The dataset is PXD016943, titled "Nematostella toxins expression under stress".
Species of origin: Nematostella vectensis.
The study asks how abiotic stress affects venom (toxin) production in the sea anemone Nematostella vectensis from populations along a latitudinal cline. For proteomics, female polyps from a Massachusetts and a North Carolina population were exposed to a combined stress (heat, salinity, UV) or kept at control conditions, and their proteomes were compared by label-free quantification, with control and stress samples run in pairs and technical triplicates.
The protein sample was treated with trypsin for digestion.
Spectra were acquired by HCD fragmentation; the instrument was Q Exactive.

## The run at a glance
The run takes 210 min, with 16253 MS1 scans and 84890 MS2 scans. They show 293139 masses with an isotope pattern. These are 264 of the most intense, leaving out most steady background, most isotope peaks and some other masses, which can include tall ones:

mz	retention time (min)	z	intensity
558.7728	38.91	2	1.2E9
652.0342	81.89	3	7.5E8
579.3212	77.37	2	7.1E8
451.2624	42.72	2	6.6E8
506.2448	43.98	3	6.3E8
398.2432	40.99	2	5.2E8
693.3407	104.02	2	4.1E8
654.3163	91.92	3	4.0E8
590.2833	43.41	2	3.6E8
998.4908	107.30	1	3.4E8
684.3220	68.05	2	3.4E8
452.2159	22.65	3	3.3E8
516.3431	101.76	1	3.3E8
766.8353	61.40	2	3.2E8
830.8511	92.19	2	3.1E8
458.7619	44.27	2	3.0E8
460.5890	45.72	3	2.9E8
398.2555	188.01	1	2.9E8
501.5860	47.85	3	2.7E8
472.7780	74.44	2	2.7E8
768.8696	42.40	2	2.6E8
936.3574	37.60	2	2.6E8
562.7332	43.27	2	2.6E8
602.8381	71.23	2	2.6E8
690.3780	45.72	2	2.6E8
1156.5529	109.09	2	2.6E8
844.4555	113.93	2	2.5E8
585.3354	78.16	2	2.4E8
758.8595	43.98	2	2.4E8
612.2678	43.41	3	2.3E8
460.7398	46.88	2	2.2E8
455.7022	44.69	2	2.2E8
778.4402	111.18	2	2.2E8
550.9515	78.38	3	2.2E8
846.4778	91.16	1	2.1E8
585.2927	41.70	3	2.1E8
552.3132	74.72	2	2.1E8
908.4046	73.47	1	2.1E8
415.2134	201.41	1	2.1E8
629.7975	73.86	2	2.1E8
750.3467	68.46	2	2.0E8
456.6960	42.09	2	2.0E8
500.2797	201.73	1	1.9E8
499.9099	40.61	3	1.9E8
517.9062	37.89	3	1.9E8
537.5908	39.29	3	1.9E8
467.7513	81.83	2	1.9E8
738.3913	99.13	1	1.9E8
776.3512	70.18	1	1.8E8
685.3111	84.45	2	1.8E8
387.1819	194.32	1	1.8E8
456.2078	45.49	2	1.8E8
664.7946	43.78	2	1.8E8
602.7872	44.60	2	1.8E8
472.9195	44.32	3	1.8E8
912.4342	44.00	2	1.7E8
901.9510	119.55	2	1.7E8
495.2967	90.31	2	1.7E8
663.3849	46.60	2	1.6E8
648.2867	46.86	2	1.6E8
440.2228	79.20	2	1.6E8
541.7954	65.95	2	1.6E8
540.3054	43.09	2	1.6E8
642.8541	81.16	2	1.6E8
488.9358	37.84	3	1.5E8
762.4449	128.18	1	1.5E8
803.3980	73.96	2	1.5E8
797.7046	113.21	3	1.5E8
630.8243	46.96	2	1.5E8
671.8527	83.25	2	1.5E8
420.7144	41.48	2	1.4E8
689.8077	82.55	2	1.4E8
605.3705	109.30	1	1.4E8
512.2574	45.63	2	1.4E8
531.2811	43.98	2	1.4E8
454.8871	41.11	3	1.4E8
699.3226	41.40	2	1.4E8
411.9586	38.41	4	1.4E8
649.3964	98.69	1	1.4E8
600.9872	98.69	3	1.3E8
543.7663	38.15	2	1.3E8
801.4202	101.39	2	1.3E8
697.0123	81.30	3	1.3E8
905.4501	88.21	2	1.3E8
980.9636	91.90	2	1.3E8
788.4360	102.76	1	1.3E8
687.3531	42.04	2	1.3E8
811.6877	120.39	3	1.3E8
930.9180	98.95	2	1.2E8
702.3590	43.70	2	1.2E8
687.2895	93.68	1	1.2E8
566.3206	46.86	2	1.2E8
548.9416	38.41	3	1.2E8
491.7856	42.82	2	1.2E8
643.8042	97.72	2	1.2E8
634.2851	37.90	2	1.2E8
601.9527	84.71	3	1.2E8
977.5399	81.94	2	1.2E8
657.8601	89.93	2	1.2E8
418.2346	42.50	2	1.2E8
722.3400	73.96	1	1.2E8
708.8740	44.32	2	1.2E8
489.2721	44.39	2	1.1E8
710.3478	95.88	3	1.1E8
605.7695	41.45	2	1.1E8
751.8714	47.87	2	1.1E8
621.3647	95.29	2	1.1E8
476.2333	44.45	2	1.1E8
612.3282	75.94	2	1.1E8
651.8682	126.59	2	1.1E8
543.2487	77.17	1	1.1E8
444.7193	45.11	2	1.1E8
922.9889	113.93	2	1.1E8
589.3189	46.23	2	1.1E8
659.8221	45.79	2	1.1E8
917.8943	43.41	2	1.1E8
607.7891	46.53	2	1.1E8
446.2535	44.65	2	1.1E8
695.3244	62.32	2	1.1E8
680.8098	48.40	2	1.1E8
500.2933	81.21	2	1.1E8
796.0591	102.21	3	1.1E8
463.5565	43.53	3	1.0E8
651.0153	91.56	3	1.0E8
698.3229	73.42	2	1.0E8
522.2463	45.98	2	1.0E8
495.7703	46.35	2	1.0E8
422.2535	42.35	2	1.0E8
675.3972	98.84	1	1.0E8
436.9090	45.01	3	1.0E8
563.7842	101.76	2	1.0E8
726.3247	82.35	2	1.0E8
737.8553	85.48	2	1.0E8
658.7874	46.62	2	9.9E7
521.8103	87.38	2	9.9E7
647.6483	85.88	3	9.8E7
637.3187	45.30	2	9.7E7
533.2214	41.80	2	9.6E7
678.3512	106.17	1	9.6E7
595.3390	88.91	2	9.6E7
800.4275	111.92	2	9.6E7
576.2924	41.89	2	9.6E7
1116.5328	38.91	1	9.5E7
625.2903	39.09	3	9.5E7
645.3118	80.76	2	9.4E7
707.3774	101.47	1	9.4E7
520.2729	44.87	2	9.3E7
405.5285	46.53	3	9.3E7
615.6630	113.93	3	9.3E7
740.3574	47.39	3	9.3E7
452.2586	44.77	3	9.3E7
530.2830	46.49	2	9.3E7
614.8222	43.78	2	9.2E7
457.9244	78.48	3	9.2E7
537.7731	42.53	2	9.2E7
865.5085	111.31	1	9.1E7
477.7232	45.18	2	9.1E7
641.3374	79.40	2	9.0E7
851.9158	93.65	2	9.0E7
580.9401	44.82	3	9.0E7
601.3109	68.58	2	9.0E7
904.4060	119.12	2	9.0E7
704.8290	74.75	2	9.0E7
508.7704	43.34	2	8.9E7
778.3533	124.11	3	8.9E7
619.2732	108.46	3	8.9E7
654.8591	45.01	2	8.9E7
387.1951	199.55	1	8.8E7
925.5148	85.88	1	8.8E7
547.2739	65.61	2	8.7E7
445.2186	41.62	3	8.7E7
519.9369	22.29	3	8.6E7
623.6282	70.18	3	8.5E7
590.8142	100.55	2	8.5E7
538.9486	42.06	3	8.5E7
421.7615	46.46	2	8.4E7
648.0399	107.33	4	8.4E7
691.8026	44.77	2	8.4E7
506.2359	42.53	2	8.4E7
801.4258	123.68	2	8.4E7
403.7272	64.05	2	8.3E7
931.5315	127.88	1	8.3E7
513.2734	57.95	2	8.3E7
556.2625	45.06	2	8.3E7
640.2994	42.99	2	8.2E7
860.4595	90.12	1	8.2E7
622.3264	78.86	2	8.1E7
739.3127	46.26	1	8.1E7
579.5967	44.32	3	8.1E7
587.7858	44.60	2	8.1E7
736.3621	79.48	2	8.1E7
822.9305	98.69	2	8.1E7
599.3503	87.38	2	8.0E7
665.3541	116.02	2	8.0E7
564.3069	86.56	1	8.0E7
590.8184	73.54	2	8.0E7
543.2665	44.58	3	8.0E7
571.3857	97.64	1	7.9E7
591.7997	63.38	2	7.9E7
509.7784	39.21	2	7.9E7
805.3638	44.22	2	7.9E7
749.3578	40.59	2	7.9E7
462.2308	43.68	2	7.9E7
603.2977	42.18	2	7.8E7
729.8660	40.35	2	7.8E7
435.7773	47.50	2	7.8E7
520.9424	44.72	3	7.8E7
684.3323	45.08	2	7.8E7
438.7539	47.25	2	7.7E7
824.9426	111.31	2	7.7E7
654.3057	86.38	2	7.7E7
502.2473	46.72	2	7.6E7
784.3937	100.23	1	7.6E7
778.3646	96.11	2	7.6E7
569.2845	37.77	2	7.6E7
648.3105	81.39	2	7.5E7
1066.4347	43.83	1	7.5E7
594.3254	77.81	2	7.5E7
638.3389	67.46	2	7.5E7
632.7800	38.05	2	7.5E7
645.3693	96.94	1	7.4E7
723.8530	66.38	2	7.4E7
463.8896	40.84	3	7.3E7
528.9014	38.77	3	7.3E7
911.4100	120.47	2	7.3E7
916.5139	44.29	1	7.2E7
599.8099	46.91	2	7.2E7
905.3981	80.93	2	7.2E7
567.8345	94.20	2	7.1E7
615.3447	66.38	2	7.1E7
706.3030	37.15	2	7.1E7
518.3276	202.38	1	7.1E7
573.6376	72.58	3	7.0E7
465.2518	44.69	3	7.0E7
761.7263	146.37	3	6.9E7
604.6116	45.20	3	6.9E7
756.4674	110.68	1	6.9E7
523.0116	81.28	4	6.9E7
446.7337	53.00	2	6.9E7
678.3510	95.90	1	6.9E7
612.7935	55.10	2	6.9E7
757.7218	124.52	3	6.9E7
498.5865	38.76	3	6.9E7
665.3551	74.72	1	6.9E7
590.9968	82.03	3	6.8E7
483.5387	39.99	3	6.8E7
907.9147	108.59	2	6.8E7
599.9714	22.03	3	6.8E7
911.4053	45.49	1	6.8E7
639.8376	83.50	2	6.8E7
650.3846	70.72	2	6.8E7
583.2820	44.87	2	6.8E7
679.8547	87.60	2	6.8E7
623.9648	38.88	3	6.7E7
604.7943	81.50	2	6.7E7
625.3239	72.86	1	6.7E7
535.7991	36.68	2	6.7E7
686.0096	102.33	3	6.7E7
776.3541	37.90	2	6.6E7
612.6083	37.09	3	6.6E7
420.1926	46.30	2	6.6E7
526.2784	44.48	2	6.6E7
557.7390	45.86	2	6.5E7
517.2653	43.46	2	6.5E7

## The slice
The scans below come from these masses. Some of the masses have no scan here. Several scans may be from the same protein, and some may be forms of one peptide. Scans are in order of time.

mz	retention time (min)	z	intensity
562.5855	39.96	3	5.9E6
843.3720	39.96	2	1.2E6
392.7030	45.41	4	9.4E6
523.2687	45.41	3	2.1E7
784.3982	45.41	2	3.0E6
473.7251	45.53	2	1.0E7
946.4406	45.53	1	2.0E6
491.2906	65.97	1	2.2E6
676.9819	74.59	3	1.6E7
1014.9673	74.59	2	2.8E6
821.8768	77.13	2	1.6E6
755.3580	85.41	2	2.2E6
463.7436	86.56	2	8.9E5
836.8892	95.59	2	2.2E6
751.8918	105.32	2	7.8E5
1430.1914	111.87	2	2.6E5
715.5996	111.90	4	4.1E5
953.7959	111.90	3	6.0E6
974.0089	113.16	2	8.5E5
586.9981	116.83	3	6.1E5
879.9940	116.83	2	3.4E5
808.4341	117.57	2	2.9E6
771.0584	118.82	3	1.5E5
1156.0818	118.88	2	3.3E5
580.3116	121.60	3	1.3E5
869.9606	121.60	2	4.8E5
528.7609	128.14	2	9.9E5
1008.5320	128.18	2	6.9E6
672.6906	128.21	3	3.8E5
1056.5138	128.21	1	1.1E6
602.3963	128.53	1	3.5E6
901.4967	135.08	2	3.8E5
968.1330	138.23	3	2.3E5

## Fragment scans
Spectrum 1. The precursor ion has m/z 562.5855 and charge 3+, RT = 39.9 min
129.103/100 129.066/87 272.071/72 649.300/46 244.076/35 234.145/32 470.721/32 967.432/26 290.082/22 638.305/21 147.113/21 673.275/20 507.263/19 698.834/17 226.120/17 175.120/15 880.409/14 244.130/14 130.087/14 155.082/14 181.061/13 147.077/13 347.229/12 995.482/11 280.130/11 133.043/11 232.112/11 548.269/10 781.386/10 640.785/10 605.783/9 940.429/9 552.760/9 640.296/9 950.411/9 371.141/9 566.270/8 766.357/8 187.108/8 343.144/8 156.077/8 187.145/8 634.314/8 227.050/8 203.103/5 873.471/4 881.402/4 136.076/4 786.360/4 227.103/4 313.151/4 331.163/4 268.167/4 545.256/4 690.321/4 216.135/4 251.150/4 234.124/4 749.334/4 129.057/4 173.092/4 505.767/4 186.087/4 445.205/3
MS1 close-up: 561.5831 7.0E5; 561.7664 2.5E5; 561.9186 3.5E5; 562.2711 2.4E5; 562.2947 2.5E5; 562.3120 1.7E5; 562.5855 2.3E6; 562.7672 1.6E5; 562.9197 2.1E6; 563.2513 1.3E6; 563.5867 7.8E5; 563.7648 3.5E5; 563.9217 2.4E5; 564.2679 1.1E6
Assigned peaks:
147.113: y1 +K
234.145: y2 +S
347.229: y3 +L
507.263: y4 +C(+57.02)
638.305: y5 +M
766.357: y6 +Q
880.409: y7 +N
967.432: y8 +S
548.269: y9(2+) +K
605.783: y10(2+) +D
649.300: y11(2+) +S
698.834: y12(2+) +V
290.082: b2 +EC(+57.02)
129.103: y1-H2O
130.087: y1-NH3
216.135: y2-H2O
749.334: y6-NH3
950.411: y8-NH3
640.296: y11-H2O(2+)
640.785: y11-NH3(2+)
690.321: y12-NH3(2+)
272.071: b2-H2O
371.141: b3-H2O
187.108: internal VS
244.130: internal DK
313.151: internal SDK-H2O
331.163: internal SDK
445.205: internal DKSN
133.043: imm C(cam)
Suggested sequence: EC(+57.02)VSDKSNQMC(+57.02)LSK
Conf.: high, 99%
Also possible: none in contention
From: Tr-type G domain-containing protein (NEMVEDRAFT_v1g162182, A7RSB9)

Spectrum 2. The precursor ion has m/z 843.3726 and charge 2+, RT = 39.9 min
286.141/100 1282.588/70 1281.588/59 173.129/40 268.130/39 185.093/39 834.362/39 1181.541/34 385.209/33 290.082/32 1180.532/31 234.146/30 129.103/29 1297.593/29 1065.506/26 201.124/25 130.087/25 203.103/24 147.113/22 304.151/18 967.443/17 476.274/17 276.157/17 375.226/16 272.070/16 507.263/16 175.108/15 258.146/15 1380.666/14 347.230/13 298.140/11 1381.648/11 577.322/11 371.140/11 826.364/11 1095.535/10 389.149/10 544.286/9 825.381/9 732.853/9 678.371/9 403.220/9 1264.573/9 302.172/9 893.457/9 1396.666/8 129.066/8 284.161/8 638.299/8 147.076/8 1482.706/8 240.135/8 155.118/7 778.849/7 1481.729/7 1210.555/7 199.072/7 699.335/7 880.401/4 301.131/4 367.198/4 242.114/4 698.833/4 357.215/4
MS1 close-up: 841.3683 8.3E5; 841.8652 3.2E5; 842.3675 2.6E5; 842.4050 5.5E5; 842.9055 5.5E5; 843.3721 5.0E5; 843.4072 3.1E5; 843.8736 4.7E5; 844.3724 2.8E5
The same neutral mass as scan 1, at another charge and at about the same time. Recurring here: that scan's y1, y2, y3, y4, y5, y7, y8 and y12(2+).
Assigned peaks:
147.113: y1 +K
234.146: y2 +S
347.230: y3 +L
507.263: y4 +C(+57.02)
638.299: y5 +M
880.401: y7 +NQ
967.443: y8 +S
1095.535: y9 +K
1210.555: y10 +D
1297.593: y11 +S
1396.666: y12 +V
698.833: y12(2+)
778.849: y13(2+) +C(+57.02)
290.082: b2 +EC(+57.02)
389.149: b3 +V
129.103: y1-H2O
130.087: y1-NH3
272.070: b2-H2O
371.140: b3-H2O
834.362: p-H2O(2+)
699.335: y12(2+) iso1
Suggested sequence: EC(+57.02)VSDKSNQMC(+57.02)LSK
Conf.: high, 99%
Also possible: none in contention
From: Tr-type G domain-containing protein (NEMVEDRAFT_v1g162182, A7RSB9)

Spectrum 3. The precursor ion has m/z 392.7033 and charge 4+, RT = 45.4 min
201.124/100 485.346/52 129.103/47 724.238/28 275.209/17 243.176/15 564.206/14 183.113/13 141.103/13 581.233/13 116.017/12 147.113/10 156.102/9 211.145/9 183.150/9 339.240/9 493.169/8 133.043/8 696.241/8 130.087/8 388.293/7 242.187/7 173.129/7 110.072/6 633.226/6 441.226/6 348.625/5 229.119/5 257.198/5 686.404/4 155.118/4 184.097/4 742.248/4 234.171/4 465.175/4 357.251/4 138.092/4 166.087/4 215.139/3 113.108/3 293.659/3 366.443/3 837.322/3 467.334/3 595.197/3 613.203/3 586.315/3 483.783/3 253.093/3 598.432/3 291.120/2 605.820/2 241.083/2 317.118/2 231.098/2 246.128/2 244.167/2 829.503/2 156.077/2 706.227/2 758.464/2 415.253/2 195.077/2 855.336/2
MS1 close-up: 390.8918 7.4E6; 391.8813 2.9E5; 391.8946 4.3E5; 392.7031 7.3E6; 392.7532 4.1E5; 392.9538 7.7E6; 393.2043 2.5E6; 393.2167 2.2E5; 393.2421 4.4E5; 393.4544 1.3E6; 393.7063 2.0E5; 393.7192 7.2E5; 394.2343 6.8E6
Assigned peaks:
147.113: y1 +K
275.209: y2 +K
388.293: y3 +L
485.346: y4 +P
243.176: y4(2+)
598.432: y5 +I
758.464: y6 +C(+57.02)
829.503: y7 +A
415.253: y7(2+)
483.783: y8(2+) +H
605.820: y10(2+) +ED
229.119: b2 +DL
129.103: y1-H2O
130.087: y1-NH3
257.198: y2-H2O
467.334: y4-H2O
201.124: a2
183.150: internal IP-CO
211.145: internal IP
242.187: internal LK
253.093: internal DH
339.240: internal PLK
110.072: imm H
133.043: imm C(cam)
Suggested sequence: DLEEDHAC(+57.02)IPLKK
Conf.: high, 99%
Also possible: none in contention
From: Tr-type G domain-containing protein (NEMVEDRAFT_v1g162182, A7RSB9)

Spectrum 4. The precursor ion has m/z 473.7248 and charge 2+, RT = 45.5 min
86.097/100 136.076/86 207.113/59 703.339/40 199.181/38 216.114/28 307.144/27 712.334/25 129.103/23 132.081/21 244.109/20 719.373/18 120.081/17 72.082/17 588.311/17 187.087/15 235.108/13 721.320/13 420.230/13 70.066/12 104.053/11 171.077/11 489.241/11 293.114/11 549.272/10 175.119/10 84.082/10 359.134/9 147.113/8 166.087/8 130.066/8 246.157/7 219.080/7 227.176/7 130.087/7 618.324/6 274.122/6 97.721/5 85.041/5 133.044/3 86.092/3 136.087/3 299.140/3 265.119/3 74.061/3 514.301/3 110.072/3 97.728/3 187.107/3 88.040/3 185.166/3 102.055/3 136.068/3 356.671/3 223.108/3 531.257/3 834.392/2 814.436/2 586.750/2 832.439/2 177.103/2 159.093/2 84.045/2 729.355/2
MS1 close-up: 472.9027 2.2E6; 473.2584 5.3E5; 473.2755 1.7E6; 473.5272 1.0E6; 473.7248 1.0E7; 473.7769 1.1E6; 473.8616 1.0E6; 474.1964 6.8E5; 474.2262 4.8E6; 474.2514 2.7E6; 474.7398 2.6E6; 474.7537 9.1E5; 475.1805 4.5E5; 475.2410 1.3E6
Assigned peaks:
175.119: y1 +R
246.157: y2 +A
489.241: y4 +NE
588.311: y5 +V
703.339: y6 +D
244.109: b2 +GW
359.134: b3 +D
216.114: a2
72.082: imm V
84.045: imm E-H2O
88.040: imm D
102.055: imm E
159.093: imm W
Suggested sequence: GWDVNEAR
Conf.: high, 98%
Also possible: none in contention
From: Tr-type G domain-containing protein (NEMVEDRAFT_v1g162182, A7RSB9)

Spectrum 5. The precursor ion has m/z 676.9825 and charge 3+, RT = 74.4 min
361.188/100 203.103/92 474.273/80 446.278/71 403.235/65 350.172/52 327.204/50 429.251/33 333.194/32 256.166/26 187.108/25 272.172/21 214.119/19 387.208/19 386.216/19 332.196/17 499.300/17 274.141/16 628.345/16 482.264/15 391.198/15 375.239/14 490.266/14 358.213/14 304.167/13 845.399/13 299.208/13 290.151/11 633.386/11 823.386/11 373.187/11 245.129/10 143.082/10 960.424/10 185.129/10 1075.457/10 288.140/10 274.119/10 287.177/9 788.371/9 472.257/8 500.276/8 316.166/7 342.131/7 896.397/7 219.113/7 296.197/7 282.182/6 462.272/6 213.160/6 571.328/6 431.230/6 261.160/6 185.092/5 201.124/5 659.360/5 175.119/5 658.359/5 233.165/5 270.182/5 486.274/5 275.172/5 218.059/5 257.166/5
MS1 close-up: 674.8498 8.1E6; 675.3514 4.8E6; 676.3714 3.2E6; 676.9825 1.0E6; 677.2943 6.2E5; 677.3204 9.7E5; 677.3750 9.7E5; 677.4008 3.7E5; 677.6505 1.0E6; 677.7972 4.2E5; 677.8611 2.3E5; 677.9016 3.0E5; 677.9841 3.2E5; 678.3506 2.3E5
Assigned peaks:
175.119: y1 +R
272.172: y2 +P
386.216: y3 +N
499.300: y4 +I
628.345: y5 +E
788.371: y6 +C(+57.02)
845.399: y7 +G
960.424: y8 +D
1075.457: y9 +D
500.276: b4
185.092: b3-H2O(2+)
482.264: b4-H2O
823.386: b7-H2O
Suggested sequence: EEKLPEDIDDGC(+57.02)EINPR
Conf.: fairly high, 90%
Also possible: none in contention
From: Tr-type G domain-containing protein (NEMVEDRAFT_v1g162182, A7RSB9)

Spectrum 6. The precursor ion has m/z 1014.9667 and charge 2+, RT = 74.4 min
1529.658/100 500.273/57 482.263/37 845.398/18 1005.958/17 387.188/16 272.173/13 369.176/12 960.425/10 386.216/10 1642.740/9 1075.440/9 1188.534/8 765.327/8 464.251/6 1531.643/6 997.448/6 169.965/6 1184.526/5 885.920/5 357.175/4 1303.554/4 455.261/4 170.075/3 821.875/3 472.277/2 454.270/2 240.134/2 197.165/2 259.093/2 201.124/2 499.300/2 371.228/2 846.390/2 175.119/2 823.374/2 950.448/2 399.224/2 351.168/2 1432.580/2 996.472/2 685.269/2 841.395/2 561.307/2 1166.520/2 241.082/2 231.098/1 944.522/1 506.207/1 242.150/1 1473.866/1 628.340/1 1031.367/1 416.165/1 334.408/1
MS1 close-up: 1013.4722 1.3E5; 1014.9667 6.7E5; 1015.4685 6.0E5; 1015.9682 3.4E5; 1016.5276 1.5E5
The same neutral mass as scan 5, in a different charge state and at about the same time. Shared peaks include scan 5's y1, y2, y3, y4, y5, y7, y8 and y9.
Assigned peaks:
175.119: y1 +R
272.173: y2 +P
386.216: y3 +N
499.300: y4 +I
628.340: y5 +E
845.398: y7 +GC(+57.02)
960.425: y8 +D
1075.440: y9 +D
1188.534: y10 +I
1303.554: y11 +D
1529.658: y13 +PE
765.327: y13(2+)
1642.740: y14 +L
821.875: y14(2+)
885.920: y15(2+) +K
950.448: y16(2+) +E
259.093: b2 +EE
387.188: b3 +K
500.273: b4 +L
841.395: b7 +PED
1184.526: b10 +IDD
241.082: b2-H2O
369.176: b3-H2O
482.263: b4-H2O
823.374: b7-H2O
1166.520: b10-H2O
231.098: a2
472.277: a4
1005.958: p-H2O(2+)
357.175: internal EIN
371.228: internal EKL
685.269: internal PEDIDD
Suggested sequence: EEKLPEDIDDGC(+57.02)EINPR
Conf.: high, 99%
Also possible: none in contention
From: Tr-type G domain-containing protein (NEMVEDRAFT_v1g162182, A7RSB9)

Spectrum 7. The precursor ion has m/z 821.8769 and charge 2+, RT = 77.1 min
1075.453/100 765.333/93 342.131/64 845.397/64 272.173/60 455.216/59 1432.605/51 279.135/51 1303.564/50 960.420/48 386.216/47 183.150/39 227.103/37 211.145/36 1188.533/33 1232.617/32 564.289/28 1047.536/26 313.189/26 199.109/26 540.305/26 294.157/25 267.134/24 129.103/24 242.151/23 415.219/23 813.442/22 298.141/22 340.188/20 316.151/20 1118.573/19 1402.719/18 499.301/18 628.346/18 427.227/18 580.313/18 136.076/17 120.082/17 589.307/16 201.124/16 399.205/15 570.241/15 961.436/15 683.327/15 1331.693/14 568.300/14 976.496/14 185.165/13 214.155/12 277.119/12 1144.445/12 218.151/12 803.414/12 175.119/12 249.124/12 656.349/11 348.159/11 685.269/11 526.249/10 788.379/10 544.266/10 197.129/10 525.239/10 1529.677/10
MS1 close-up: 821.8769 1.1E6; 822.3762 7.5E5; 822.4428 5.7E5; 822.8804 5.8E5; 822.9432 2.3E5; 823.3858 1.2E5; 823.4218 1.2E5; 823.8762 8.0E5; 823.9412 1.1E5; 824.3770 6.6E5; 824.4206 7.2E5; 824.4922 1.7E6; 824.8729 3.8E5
Relative to scan 6, the neutral mass is about 386.18 Da lighter. The peaks in common include that scan's y4, y5, y7, y8, y9, y10, y11 and y13(2+). Moved by the same mass: that scan's b7 to 455.216 (b4 here).
Assigned peaks:
175.119: y1 +R
272.173: y2 +P
386.216: y3 +N
499.301: y4 +I
628.346: y5 +E
788.379: y6 +C(+57.02)
845.397: y7 +G
960.420: y8 +D
1075.453: y9 +D
1188.533: y10 +I
1303.564: y11 +D
1432.605: y12 +E
765.333: y13(2+) +P
211.145: b2 +LP
340.188: b3 +E
455.216: b4 +D
568.300: b5 +I
683.327: b6 +D
1144.445: b10
183.150: a2
540.305: a5
199.109: internal PE-CO
227.103: internal PE
342.131: internal PED
570.241: internal PEDID
685.269: internal PEDIDD
Suggested sequence: LPEDIDDGC(+57.02)EINPR
Conf.: high, 99%
Also possible: none in contention
From: Tr-type G domain-containing protein (NEMVEDRAFT_v1g162182, A7RSB9)

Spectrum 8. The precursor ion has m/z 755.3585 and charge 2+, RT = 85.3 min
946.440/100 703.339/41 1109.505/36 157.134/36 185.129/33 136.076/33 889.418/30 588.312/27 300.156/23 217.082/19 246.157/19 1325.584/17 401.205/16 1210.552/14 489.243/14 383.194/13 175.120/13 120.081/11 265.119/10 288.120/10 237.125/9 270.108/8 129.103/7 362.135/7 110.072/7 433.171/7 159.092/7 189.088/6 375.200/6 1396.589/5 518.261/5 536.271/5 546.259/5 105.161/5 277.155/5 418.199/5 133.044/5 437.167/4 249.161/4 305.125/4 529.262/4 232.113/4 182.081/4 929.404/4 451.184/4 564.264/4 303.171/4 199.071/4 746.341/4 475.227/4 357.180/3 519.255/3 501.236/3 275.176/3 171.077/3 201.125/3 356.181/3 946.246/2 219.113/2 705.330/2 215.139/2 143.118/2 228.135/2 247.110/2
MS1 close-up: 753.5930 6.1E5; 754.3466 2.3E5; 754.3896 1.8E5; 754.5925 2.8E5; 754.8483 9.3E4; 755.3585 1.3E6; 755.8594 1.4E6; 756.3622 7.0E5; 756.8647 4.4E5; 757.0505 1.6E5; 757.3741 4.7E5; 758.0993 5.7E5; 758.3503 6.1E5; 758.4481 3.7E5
Compared with scan 4, this peptide measures about 563.27 Da heavier. Shared peaks include scan 4's y1, y2, y4, y5 and y6.
Assigned peaks:
175.120: y1 +R
246.157: y2 +A
375.200: y3 +E
489.243: y4 +N
588.312: y5 +V
703.339: y6 +D
889.418: y7 +W
946.440: y8 +G
1109.505: y9 +Y
1210.552: y10 +T
1325.584: y11 +D
185.129: b2 +LA
300.156: b3 +D
401.205: b4 +T
564.264: b5 +Y
383.194: b4-H2O
546.259: b5-H2O
157.134: a2
536.271: a5
189.088: internal DT-CO
199.071: internal DT-H2O
217.082: internal DT
237.125: internal TY-CO
247.110: internal TY-H2O
265.119: internal TY
270.108: internal ADT-H2O
288.120: internal ADT
437.167: internal DTYG
451.184: internal ADTY
136.076: imm Y
159.092: imm W
Suggested sequence: LADTYGWDVNEAR
Conf.: high, 99%
Also possible: none in contention
From: Tr-type G domain-containing protein (NEMVEDRAFT_v1g162182, A7RSB9)

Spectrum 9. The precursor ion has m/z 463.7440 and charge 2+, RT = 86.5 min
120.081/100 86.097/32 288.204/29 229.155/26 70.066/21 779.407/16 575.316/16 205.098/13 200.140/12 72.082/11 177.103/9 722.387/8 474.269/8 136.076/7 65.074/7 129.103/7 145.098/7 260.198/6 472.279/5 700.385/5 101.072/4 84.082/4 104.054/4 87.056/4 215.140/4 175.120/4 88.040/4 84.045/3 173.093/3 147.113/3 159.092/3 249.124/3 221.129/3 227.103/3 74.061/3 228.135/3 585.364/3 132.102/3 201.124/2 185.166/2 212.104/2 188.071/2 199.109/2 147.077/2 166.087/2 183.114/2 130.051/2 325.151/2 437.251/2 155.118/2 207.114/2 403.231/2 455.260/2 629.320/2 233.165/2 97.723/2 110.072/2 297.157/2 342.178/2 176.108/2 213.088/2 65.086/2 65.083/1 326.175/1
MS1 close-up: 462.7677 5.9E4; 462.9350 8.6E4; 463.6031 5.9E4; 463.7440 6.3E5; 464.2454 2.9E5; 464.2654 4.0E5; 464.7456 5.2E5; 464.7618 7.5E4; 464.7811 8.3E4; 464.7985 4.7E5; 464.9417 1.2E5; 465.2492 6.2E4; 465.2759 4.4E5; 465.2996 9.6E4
Assigned peaks:
175.120: y1 +R
288.204: y2 +L
403.231: y3 +D
474.269: y4 +A
575.316: y5 +T
722.387: y6 +F
779.407: y7 +G
205.098: b2 +FG
177.103: a2
145.098: internal TA-CO
173.093: internal TA
221.129: internal FT-CO
249.124: internal FT
74.061: imm T
86.097: imm L/I
88.040: imm D
120.081: imm F
Suggested sequence: FGFTADLR
Conf.: high, 99%
Also possible: none in contention
From: Tr-type G domain-containing protein (NEMVEDRAFT_v1g162182, A7RSB9)

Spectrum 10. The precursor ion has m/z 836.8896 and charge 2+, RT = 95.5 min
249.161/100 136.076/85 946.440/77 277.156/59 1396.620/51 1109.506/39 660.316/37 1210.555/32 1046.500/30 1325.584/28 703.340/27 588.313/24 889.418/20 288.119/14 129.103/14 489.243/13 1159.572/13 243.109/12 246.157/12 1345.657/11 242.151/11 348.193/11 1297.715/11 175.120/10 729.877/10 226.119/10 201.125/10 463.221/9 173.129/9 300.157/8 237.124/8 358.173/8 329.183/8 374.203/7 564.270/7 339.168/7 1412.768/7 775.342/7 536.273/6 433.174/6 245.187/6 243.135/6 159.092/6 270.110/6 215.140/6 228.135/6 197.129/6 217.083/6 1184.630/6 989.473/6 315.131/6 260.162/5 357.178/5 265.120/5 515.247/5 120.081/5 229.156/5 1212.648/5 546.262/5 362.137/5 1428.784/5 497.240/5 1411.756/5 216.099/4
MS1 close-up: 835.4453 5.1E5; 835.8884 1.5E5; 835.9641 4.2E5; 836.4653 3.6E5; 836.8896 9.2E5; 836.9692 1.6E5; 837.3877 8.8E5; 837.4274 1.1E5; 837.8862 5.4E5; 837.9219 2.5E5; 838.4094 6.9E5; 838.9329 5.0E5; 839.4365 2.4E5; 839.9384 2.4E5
Relative to scan 8, the neutral mass is about 163.06 Da heavier. Recurring here: scan 8's y4, y5, y6, y7, y8, y9, y10 and y11. Shifted by that mass: scan 8's b2 to 348.193 (b3 here), b3 to 463.221 (b4 here), b4 to 564.270 (b5 here).
Assigned peaks:
175.120: y1 +R
246.157: y2 +A
489.243: y4 +NE
588.313: y5 +V
703.340: y6 +D
889.418: y7 +W
946.440: y8 +G
1109.506: y9 +Y
1210.555: y10 +T
1325.584: y11 +D
1396.620: y12 +A
277.156: b2 +YL
348.193: b3 +A
463.221: b4 +D
564.270: b5 +T
358.173: y3-NH3
546.262: b5-H2O
249.161: a2
536.273: a5
217.083: internal DT
237.124: internal TY-CO
265.120: internal TY
270.110: internal ADT-H2O
288.119: internal ADT
300.157: internal LAD
315.131: internal NEA
136.076: imm Y
159.092: imm W
Suggested sequence: YLADTYGWDVNEAR
Conf.: high, 99%
Also possible: none in contention
From: Tr-type G domain-containing protein (NEMVEDRAFT_v1g162182, A7RSB9)

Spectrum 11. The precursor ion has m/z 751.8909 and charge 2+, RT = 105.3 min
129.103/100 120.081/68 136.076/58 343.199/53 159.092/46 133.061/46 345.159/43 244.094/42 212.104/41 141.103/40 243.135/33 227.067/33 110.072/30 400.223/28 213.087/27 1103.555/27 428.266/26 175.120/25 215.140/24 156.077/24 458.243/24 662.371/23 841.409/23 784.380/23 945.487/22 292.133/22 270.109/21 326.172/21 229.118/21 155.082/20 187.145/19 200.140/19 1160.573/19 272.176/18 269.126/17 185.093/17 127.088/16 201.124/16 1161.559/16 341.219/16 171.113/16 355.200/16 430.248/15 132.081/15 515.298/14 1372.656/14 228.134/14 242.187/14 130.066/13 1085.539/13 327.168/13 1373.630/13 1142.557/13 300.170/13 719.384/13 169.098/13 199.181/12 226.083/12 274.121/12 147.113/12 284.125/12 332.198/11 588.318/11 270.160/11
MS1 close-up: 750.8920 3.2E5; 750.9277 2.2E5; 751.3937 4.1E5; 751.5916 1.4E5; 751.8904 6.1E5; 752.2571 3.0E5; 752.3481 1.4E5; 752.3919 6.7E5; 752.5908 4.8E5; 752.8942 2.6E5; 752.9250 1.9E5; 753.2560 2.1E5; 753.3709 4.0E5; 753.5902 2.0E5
Assigned peaks:
343.199: y3 +PNL
400.223: y4 +G
784.380: y8
841.409: y9 +G
242.187: b2 +KI
428.266: b3 +W
515.298: b4 +S
662.371: b5 +F
719.384: b6 +G
945.487: b8 +PE
1103.555: b10 +GT
1160.573: b11 +G
228.134: y2-H2O
229.118: y2-NH3
326.172: y3-NH3
1085.539: b10-H2O
1142.557: b11-H2O
269.126: internal GPN
284.125: internal GPE
120.081: imm F
159.092: imm W
Suggested sequence: KIWSFGPEGTGPNL
Conf.: high, 99%
Also possible: none in contention
From: Tr-type G domain-containing protein (NEMVEDRAFT_v1g162182, A7RSB9)

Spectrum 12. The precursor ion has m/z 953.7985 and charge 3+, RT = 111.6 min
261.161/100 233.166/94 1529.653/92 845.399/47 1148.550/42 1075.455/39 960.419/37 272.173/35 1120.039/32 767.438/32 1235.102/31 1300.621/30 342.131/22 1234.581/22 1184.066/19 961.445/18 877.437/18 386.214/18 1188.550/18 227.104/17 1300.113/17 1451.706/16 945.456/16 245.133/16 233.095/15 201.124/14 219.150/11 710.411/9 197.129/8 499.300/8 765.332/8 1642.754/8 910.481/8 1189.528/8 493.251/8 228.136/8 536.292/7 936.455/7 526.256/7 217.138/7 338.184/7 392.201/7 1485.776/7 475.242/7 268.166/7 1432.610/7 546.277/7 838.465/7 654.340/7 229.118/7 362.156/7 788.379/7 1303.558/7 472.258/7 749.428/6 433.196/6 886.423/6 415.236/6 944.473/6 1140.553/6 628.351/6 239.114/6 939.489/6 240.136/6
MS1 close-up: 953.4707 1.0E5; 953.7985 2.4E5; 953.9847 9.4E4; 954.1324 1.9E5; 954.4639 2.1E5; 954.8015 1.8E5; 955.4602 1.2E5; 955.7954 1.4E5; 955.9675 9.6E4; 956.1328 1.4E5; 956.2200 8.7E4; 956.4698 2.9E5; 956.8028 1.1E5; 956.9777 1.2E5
Relative to scan 5, the neutral mass is about 830.45 Da heavier. Shared peaks include that scan's y2, y3, y4, y5, y6, y7, y8 and y9.
Assigned peaks:
272.173: y2 +PR
386.214: y3 +N
499.300: y4 +I
628.351: y5 +E
788.379: y6 +C(+57.02)
845.399: y7 +G
960.419: y8 +D
1075.455: y9 +D
1188.550: y10 +I
1303.558: y11 +D
1432.610: y12 +E
1529.653: y13 +P
765.332: y13(2+)
1642.754: y14 +L
1120.039: y19(2+)
1148.550: y20(2+) +G
1184.066: y21(2+) +A
1234.581: y22(2+) +T
1300.113: y23(2+) +M
261.161: b2 +LF
392.201: b3 +M
493.251: b4 +T
475.242: b4-H2O
546.277: b5-H2O
233.166: a2
201.124: internal DI-CO
227.104: internal PE
228.136: internal IN
229.118: internal DI
233.095: internal MT
268.166: internal GPL
342.131: internal PED
710.411: internal PLEEKL
1300.621: y23(2+) iso1
Suggested sequence: LFMTAGPLEEKLPEDIDDGC(+57.02)EINPR
Conf.: high, 99%
Also possible: none in contention
From: Tr-type G domain-containing protein (NEMVEDRAFT_v1g162182, A7RSB9)

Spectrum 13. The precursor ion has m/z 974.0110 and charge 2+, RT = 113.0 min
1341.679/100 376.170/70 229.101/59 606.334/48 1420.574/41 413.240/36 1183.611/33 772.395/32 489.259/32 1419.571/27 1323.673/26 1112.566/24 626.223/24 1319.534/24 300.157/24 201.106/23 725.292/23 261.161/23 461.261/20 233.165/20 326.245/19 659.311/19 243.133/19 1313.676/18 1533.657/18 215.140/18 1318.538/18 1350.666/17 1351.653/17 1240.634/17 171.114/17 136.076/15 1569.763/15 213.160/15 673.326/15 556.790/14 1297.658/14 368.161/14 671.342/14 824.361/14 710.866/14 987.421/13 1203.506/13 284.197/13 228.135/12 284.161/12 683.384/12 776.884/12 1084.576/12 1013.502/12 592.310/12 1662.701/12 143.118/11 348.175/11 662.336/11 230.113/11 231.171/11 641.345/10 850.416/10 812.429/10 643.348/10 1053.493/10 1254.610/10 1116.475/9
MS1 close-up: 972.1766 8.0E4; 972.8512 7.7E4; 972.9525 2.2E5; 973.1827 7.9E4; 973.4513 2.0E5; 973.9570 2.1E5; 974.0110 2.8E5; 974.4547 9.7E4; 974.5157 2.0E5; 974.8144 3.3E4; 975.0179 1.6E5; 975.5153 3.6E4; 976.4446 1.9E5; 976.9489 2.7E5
Assigned peaks:
231.171: y2 +IV
606.334: y5 +PMF
683.384: b6
812.429: b7 +E
1013.502: b9 +SN
1112.566: b10 +V
556.790: b10(2+)
1183.611: b11 +A
592.310: b11(2+)
1240.634: b12 +G
1341.679: b13 +T
671.342: b13(2+)
1569.763: b15 +PM
213.160: y2-H2O
1323.673: b13-H2O
662.336: b13-H2O(2+)
710.866: b14-H2O(2+)
776.884: b15-NH3(2+)
850.416: b16-NH3(2+)
1084.576: a10
1313.676: a13
228.135: internal VAG
230.113: internal AGT
376.170: internal PMF
Suggested sequence: RGQVLEESNVAGTPMFIV
Conf.: high, 99%
Also possible: none in contention
From: Tr-type G domain-containing protein (NEMVEDRAFT_v1g162182, A7RSB9)

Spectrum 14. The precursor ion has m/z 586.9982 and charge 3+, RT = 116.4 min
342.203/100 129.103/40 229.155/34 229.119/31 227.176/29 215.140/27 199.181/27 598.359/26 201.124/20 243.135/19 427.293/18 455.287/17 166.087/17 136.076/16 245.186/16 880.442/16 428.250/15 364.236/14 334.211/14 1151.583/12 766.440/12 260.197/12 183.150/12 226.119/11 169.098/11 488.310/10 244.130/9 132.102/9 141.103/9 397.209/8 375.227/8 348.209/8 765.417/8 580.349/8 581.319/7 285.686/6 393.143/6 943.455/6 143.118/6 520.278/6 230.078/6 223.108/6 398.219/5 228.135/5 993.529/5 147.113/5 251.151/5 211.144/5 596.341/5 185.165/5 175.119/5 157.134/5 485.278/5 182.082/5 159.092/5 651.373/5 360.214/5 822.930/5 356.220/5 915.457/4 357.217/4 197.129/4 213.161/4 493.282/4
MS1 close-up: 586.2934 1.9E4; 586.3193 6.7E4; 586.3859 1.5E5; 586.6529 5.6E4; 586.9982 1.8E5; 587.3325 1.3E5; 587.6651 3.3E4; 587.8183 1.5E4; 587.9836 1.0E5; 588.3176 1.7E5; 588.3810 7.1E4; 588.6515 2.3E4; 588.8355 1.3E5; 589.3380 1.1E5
Assigned peaks:
132.102: y1 +L
260.197: y2 +K
375.227: y3 +D
488.310: y4 +L
651.373: y5 +Y
765.417: y6 +N
880.442: y7 +D
993.529: y8 +L
581.319: y10(2+) +PA
428.250: b4
485.278: b5 +G
598.359: b6 +I
348.209: b7(2+) +P
766.440: b8 +A
357.217: y3-H2O
141.103: b3-H2O(2+)
580.349: b6-H2O
143.118: a2
393.143: internal DNY
397.209: internal EGIP
520.278: internal YLDK
136.076: imm Y
Suggested sequence: GLKEGIPALDNYLDKL
Conf.: high, 99%
Also possible: none in contention
From: Tr-type G domain-containing protein (NEMVEDRAFT_v1g162182, A7RSB9)

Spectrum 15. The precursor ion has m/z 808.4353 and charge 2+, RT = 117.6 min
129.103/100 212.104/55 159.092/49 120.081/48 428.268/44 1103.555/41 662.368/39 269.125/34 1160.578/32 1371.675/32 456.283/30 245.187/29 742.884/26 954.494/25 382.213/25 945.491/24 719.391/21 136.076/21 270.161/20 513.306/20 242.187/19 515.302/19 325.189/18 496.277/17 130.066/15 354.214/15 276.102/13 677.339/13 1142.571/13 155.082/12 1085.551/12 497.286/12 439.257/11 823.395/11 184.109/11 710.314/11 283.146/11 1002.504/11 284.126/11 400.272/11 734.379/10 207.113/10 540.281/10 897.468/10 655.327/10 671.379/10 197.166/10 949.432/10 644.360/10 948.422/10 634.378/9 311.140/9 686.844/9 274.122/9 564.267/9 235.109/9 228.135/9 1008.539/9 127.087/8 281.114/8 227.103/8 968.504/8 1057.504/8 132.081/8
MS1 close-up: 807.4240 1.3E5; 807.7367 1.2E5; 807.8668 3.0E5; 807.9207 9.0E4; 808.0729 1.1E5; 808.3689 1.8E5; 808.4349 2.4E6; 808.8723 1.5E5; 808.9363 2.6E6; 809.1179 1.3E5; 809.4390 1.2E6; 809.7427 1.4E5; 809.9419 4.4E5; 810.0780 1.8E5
Against scan 11, the neutral mass is about 113.09 Da heavier. Recurring here: scan 11's b2, b3, b4, b5, b6, b8, b10 and b11. Moved by the same mass: that scan's y3 to 456.283 (y4 here), y4 to 513.306 (y5 here), y8 to 897.468 (y9 here), y9 to 954.494 (y10 here).
Assigned peaks:
245.187: y2 +LL
456.283: y4 +PN
513.306: y5 +G
671.379: y7 +GT
897.468: y9 +PE
954.494: y10 +G
242.187: b2 +KI
428.268: b3 +W
515.302: b4 +S
662.368: b5 +F
719.391: b6 +G
945.491: b8 +PE
1002.504: b9 +G
1103.555: b10 +T
1160.578: b11 +G
1371.675: b13 +PN
742.884: b14(2+) +L
439.257: y4-NH3
496.277: y5-NH3
497.286: b4-H2O
644.360: b5-H2O
1085.551: b10-H2O
1142.571: b11-H2O
677.339: b13-H2O(2+)
400.272: a3
634.378: a5
127.087: internal GP-CO
155.082: internal GP
184.109: internal PN-CO
207.113: internal SF-CO
212.104: internal PN
227.103: internal PE
228.135: internal NL
235.109: internal SF
269.125: internal GPN
274.122: internal WS
284.126: internal GPE
325.189: internal PNL
382.213: internal GPNL
120.081: imm F
159.092: imm W
Suggested sequence: KIWSFGPEGTGPNLL
Conf.: high, 99%
Also possible: none in contention
From: Tr-type G domain-containing protein (NEMVEDRAFT_v1g162182, A7RSB9)

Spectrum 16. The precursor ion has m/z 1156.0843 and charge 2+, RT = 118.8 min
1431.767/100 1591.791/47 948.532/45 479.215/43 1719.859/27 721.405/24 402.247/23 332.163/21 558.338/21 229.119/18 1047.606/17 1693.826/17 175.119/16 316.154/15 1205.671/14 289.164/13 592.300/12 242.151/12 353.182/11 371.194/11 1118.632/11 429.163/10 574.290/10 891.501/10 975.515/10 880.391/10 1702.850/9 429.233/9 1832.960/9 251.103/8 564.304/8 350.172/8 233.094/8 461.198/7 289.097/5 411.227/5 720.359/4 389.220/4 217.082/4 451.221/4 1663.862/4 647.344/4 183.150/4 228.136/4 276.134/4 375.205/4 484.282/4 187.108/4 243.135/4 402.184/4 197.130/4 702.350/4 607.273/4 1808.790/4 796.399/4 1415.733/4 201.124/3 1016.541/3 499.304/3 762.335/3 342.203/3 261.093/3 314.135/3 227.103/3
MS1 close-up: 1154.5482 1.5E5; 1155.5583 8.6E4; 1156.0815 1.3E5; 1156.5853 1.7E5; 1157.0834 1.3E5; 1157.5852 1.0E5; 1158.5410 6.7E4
Assigned peaks:
175.119: y1 +R
289.164: y2 +N
402.247: y3 +L
558.338: y5 +GV
721.405: y6 +Y
891.501: y8 +GI
948.532: y9 +G
1047.606: y10 +V
1118.632: y11 +A
1205.671: y12 +S
1431.767: y14 +PE
1591.791: y15 +C(+57.02)
796.399: y15(2+)
1719.859: y16 +Q
1832.960: y17 +I
251.103: b2 +YS
350.172: b3 +V
479.215: b4 +E
592.300: b5 +I
720.359: b6 +Q
880.391: b7 +C(+57.02)
1702.850: y16-NH3
233.094: b2-H2O
332.163: b3-H2O
461.198: b4-H2O
574.290: b5-H2O
702.350: b6-H2O
451.221: a4
564.304: a5
187.108: internal SV
201.124: internal VE-CO
217.082: internal ES
227.103: internal PE
228.136: internal LN
229.119: internal VE
242.151: internal IQ
243.135: internal EI
289.097: internal QC(+57.02)
314.135: internal PES
316.154: internal SVE
342.203: internal VEI
353.182: internal EIQ-H2O
371.194: internal EIQ
402.184: internal IQC(+57.02)
429.233: internal SVEI
Suggested sequence: YSVEIQC(+57.02)PESAVGGIYGVLNR
Conf.: high, 99%
Also possible: none in contention
From: Tr-type G domain-containing protein (NEMVEDRAFT_v1g162182, A7RSB9)

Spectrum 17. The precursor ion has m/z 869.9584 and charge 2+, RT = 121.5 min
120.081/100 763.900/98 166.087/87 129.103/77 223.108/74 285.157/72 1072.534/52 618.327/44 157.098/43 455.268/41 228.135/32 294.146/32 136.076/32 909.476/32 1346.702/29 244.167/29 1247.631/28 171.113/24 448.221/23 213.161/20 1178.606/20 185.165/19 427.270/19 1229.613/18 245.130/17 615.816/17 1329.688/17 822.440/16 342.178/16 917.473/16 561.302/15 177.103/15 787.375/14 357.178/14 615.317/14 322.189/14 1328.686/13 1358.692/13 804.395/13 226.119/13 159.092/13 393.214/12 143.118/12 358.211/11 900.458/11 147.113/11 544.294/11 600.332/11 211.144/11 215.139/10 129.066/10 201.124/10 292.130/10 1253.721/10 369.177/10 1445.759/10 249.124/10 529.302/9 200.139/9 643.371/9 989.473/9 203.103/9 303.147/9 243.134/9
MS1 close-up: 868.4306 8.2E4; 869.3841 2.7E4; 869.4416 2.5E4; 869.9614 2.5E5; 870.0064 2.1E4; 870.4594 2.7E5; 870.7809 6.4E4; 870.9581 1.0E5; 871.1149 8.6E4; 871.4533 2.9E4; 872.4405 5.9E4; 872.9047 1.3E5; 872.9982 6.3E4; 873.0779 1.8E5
Assigned peaks:
166.087: y1 +F
223.108: y2 +G
294.146: y3 +A
393.214: y4 +V
822.440: y8
1178.606: y11 +NEI
157.098: b2 +GV
285.157: b3 +Q
448.221: b4 +Y
561.302: b5 +L
804.395: b7 +NE
917.473: b8 +I
1247.631: b11 +KDS
1346.702: b12 +V
1445.759: b13 +V
900.458: b8-NH3
1229.613: b11-H2O
615.317: b11-H2O(2+)
1328.686: b12-H2O
129.103: a2
129.066: internal AG
143.118: internal VA-CO
171.113: internal VA
200.139: internal VQ-CO
215.139: internal EI-CO
228.135: internal VQ
243.134: internal EI
292.130: internal QY
357.178: internal LNE
120.081: imm F
136.076: imm Y
615.816: b11-H2O(2+) iso1
1329.688: b12-H2O iso1
Suggested sequence: GVQYLNEIKDSVVAGF
Conf.: high, 99%
Also possible: none in contention
From: Tr-type G domain-containing protein (NEMVEDRAFT_v1g162182, A7RSB9)

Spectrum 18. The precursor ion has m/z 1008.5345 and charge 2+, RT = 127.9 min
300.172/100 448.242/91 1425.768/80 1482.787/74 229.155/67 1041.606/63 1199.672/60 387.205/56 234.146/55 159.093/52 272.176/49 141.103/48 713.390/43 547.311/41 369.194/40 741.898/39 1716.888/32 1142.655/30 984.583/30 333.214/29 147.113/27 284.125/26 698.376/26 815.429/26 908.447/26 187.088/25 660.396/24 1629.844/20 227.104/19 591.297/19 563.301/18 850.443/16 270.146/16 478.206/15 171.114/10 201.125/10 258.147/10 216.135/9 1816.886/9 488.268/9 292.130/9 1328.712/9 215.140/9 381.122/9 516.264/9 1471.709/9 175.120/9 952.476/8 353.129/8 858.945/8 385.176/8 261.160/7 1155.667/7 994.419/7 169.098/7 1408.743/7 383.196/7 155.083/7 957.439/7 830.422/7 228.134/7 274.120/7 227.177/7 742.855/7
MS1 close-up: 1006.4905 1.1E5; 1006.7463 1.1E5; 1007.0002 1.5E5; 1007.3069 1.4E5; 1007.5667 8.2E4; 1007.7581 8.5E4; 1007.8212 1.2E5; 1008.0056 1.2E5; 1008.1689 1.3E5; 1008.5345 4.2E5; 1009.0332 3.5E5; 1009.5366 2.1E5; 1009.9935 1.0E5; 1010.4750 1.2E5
Assigned peaks:
147.113: y1 +K
234.146: y2 +S
333.214: y3 +V
448.242: y4 +D
547.311: y5 +V
660.396: y6 +L
984.583: y9 +PNL
1041.606: y10 +G
1142.655: y11 +T
1199.672: y12 +G
1328.712: y13 +E
1425.768: y14 +P
713.390: y14(2+)
1482.787: y15 +G
741.898: y15(2+)
1629.844: y16 +F
815.429: y16(2+)
1716.888: y17 +S
858.945: y17(2+)
300.172: b2 +IW
387.205: b3 +S
591.297: b5 +FG
216.135: y2-H2O
1408.743: y14-NH3
850.443: y17-NH3(2+)
369.194: b3-H2O
516.264: b4-H2O
957.439: b9-H2O
272.176: a2
563.301: a5
155.083: internal GP
227.104: internal PE
227.177: internal LL
228.134: internal NL
274.120: internal WS
284.125: internal GPE
292.130: internal SFG
385.176: internal PEGT
159.093: imm W
Suggested sequence: IWSFGPEGTGPNLLVDVSK
Conf.: high, 99%
Also possible: none in contention
From: Tr-type G domain-containing protein (NEMVEDRAFT_v1g162182, A7RSB9)

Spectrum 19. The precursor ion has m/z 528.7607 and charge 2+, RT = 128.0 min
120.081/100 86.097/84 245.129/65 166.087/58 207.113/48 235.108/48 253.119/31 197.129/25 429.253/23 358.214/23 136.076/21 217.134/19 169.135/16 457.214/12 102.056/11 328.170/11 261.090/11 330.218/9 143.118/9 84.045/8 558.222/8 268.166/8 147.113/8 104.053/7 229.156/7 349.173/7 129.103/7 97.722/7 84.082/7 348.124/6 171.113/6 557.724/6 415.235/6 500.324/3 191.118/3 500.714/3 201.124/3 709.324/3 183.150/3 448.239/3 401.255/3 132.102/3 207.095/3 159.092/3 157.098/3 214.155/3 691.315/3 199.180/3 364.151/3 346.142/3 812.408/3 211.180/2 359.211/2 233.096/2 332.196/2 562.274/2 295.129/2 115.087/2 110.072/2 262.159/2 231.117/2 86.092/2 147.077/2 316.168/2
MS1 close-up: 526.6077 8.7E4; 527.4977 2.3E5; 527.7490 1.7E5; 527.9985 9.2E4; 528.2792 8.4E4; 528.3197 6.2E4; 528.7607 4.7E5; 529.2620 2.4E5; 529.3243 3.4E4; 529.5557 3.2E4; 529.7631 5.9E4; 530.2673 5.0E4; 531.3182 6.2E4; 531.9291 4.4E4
Assigned peaks:
166.087: y1 +F
253.119: y2 +S
709.324: y6
235.108: b2 +AY
364.151: y3-H2O
691.315: y6-H2O
207.113: a2
169.135: internal PV-CO
197.129: internal PV
231.117: internal VM
233.096: internal ME-CO
261.090: internal ME
328.170: internal PVM
348.124: internal MES
457.214: internal PVME
84.045: imm E-H2O
86.097: imm L/I
102.056: imm E
104.053: imm M
120.081: imm F
136.076: imm Y
Suggested sequence: AYLPVMESF
Conf.: fairly high, 95%
Also possible: none in contention
From: Tr-type G domain-containing protein (NEMVEDRAFT_v1g162182, A7RSB9)

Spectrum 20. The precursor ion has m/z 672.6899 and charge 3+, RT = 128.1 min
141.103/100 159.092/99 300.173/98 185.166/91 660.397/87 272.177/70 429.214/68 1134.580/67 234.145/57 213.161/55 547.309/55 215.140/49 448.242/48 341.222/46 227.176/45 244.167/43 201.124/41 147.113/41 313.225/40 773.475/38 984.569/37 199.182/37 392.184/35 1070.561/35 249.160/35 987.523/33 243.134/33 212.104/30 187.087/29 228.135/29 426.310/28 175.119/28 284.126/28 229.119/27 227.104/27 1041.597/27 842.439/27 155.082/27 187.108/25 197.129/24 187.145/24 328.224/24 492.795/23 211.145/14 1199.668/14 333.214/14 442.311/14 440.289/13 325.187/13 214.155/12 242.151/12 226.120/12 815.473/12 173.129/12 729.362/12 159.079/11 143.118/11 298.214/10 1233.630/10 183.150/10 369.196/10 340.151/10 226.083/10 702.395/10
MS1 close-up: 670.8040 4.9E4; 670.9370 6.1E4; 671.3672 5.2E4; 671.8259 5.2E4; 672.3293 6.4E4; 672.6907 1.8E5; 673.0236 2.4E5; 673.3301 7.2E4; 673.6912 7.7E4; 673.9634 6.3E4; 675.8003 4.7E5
The same neutral mass as scan 18, at another charge and at about the same time. Recurring here: scan 18's y2, y3, y4, y5, y6, y9, y10 and y12.
Assigned peaks:
147.113: y1 +K
234.145: y2 +S
333.214: y3 +V
448.242: y4 +D
547.309: y5 +V
660.397: y6 +L
773.475: y7 +L
984.569: y9 +PN
492.795: y9(2+)
1041.597: y10 +G
1199.668: y12 +GT
300.173: b2 +IW
369.196: b3-H2O
272.177: a2
284.126: internal GPE
325.187: internal PNL
341.222: internal NLL
440.289: internal NLLV
159.092: imm W
Suggested sequence: IWSFGPEGTGPNLLVDVSK
Conf.: high, 99%
Also possible: none in contention
From: Tr-type G domain-containing protein (NEMVEDRAFT_v1g162182, A7RSB9)

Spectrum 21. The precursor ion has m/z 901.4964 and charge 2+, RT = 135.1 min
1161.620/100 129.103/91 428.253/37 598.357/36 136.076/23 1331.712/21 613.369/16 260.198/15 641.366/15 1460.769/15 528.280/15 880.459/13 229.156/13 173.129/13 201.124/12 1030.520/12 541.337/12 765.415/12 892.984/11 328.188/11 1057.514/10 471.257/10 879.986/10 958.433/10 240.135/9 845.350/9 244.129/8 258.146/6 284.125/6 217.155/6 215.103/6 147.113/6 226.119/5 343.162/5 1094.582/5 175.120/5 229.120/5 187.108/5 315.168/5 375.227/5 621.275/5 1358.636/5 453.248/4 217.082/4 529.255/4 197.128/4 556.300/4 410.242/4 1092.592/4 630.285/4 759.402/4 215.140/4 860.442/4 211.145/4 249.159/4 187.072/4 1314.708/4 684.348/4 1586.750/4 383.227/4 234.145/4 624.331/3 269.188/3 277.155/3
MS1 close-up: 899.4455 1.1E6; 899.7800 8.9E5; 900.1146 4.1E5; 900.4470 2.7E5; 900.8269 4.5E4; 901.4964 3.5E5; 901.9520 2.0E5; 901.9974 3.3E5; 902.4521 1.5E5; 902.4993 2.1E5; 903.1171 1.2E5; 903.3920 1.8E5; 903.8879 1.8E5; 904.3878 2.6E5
Assigned peaks:
260.198: y2 +KL
375.227: y3 +D
765.415: y6 +NYL
1161.620: y10
1331.712: y12 +GI
1460.769: y13 +E
471.257: b4
528.280: b5 +G
641.366: b6 +I
1314.708: y12-NH3
453.248: b4-H2O
624.331: b6-NH3
613.369: a6
892.984: p-NH3(2+)
315.168: internal KEG
343.162: internal LDN
428.253: internal LKEG
136.076: imm Y
Suggested sequence: (+43.01)-GLKEGIPALDNYLDKL
Conf.: low, 40%
Also possible: none in contention
From: Tr-type G domain-containing protein (NEMVEDRAFT_v1g162182, A7RSB9), if the peptide is right

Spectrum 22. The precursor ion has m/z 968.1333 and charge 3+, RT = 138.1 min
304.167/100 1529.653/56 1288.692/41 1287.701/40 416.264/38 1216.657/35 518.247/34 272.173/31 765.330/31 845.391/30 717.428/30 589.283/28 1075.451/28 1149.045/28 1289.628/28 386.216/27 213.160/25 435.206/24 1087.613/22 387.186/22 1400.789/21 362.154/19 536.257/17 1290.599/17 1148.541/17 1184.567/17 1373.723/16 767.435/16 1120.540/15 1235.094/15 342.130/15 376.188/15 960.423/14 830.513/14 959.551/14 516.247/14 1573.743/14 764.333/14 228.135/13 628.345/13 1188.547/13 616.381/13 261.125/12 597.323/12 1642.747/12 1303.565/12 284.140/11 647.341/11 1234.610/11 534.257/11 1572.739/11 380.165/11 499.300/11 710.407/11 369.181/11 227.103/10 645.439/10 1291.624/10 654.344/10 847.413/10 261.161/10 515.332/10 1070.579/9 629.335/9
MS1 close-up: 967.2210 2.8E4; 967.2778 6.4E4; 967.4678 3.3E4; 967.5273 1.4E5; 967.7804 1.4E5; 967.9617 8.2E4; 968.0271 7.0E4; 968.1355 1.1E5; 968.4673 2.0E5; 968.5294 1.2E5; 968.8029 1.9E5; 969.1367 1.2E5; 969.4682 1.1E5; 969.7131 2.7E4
Relative to scan 12, the neutral mass is about 43.00 Da heavier. The peaks in common include scan 12's y8, y9, y10, y11, y13, y13(2+), y14 and y20(2+). Moved by the same mass: that scan's b2 to 304.167, b3 to 435.206, b4 to 536.257.
Assigned peaks:
272.173: y2 +PR
386.216: y3 +N
499.300: y4 +I
628.345: y5 +E
845.391: y7 +GC(+57.02)
960.423: y8 +D
1075.451: y9 +D
1188.547: y10 +I
1303.565: y11 +D
1529.653: y13 +PE
765.330: y13(2+)
1642.747: y14 +L
1148.541: y20(2+)
304.167: b2 +(+43.01)-LF
435.206: b3 +M
536.257: b4 +T
1373.723: b12
518.247: b4-H2O
589.283: b5-H2O
227.103: internal PE
228.135: internal IN
342.130: internal PED
362.154: internal FMT-H2O
369.181: internal EEK-H2O
380.165: internal FMT
387.186: internal EEK
597.323: internal PLEEK
710.407: internal PLEEKL
1149.045: y20(2+) iso1
Suggested sequence: (+43.01)-LFMTAGPLEEKLPEDIDDGC(+57.02)EINPR
Conf.: fairly high, 90%
Also possible: none in contention
From: Tr-type G domain-containing protein (NEMVEDRAFT_v1g162182, A7RSB9)

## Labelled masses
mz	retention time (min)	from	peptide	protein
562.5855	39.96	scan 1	EC(+57.02)VSDKSNQMC(+57.02)LSK	Tr-type G domain-containing protein (A7RSB9)
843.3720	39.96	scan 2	EC(+57.02)VSDKSNQMC(+57.02)LSK	Tr-type G domain-containing protein (A7RSB9)
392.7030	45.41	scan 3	DLEEDHAC(+57.02)IPLKK	Tr-type G domain-containing protein (A7RSB9)
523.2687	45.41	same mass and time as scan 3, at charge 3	DLEEDHAC(+57.02)IPLKK	Tr-type G domain-containing protein (A7RSB9)
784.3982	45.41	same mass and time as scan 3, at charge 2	DLEEDHAC(+57.02)IPLKK	Tr-type G domain-containing protein (A7RSB9)
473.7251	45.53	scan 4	GWDVNEAR	Tr-type G domain-containing protein (A7RSB9)
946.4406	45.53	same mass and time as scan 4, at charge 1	GWDVNEAR	Tr-type G domain-containing protein (A7RSB9)
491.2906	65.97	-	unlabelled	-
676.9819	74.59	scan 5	EEKLPEDIDDGC(+57.02)EINPR	Tr-type G domain-containing protein (A7RSB9)
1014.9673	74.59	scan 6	EEKLPEDIDDGC(+57.02)EINPR	Tr-type G domain-containing protein (A7RSB9)
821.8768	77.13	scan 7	LPEDIDDGC(+57.02)EINPR	Tr-type G domain-containing protein (A7RSB9)
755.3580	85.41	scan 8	LADTYGWDVNEAR	Tr-type G domain-containing protein (A7RSB9)
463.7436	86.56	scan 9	FGFTADLR	Tr-type G domain-containing protein (A7RSB9)
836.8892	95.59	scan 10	YLADTYGWDVNEAR	Tr-type G domain-containing protein (A7RSB9)
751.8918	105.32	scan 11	KIWSFGPEGTGPNL	Tr-type G domain-containing protein (A7RSB9)
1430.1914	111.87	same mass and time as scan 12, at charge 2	LFMTAGPLEEKLPEDIDDGC(+57.02)EINPR	Tr-type G domain-containing protein (A7RSB9)
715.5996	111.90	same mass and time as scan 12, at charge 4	LFMTAGPLEEKLPEDIDDGC(+57.02)EINPR	Tr-type G domain-containing protein (A7RSB9)
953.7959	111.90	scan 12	LFMTAGPLEEKLPEDIDDGC(+57.02)EINPR	Tr-type G domain-containing protein (A7RSB9)
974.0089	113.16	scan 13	RGQVLEESNVAGTPMFIV	Tr-type G domain-containing protein (A7RSB9)
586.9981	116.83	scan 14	GLKEGIPALDNYLDKL	Tr-type G domain-containing protein (A7RSB9)
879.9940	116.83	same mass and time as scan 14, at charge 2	GLKEGIPALDNYLDKL	Tr-type G domain-containing protein (A7RSB9)
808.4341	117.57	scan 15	KIWSFGPEGTGPNLL	Tr-type G domain-containing protein (A7RSB9)
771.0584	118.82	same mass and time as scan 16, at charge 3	YSVEIQC(+57.02)PESAVGGIYGVLNR	Tr-type G domain-containing protein (A7RSB9)
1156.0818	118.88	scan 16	YSVEIQC(+57.02)PESAVGGIYGVLNR	Tr-type G domain-containing protein (A7RSB9)
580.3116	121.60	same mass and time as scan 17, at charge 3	GVQYLNEIKDSVVAGF	Tr-type G domain-containing protein (A7RSB9)
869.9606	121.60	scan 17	GVQYLNEIKDSVVAGF	Tr-type G domain-containing protein (A7RSB9)
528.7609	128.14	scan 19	AYLPVMESF	Tr-type G domain-containing protein (A7RSB9)
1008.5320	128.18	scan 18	IWSFGPEGTGPNLLVDVSK	Tr-type G domain-containing protein (A7RSB9)
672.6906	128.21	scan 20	IWSFGPEGTGPNLLVDVSK	Tr-type G domain-containing protein (A7RSB9)
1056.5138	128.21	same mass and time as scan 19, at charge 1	AYLPVMESF	Tr-type G domain-containing protein (A7RSB9)
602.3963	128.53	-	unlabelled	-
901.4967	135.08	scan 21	(+43.01)-GLKEGIPALDNYLDKL (only a guess)	Tr-type G domain-containing protein (A7RSB9), if the peptide is right
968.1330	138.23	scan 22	(+43.01)-LFMTAGPLEEKLPEDIDDGC(+57.02)EINPR	Tr-type G domain-containing protein (A7RSB9)

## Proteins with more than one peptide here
- Scans 1, 2, 3, 4, 5, 6, 7, 8, 9, 10, 11, 12, 13, 14, 15, 16, 17, 18, 19, 20 and 22: 17 peptides of Tr-type G domain-containing protein (NEMVEDRAFT_v1g162182, A7RSB9). These scans cover residues 532-544, 553-566, 574-598, 607-656, 718-738, 740-757, 759-774 and 816-831 of its 831 residues. Scan 21 may belong here too.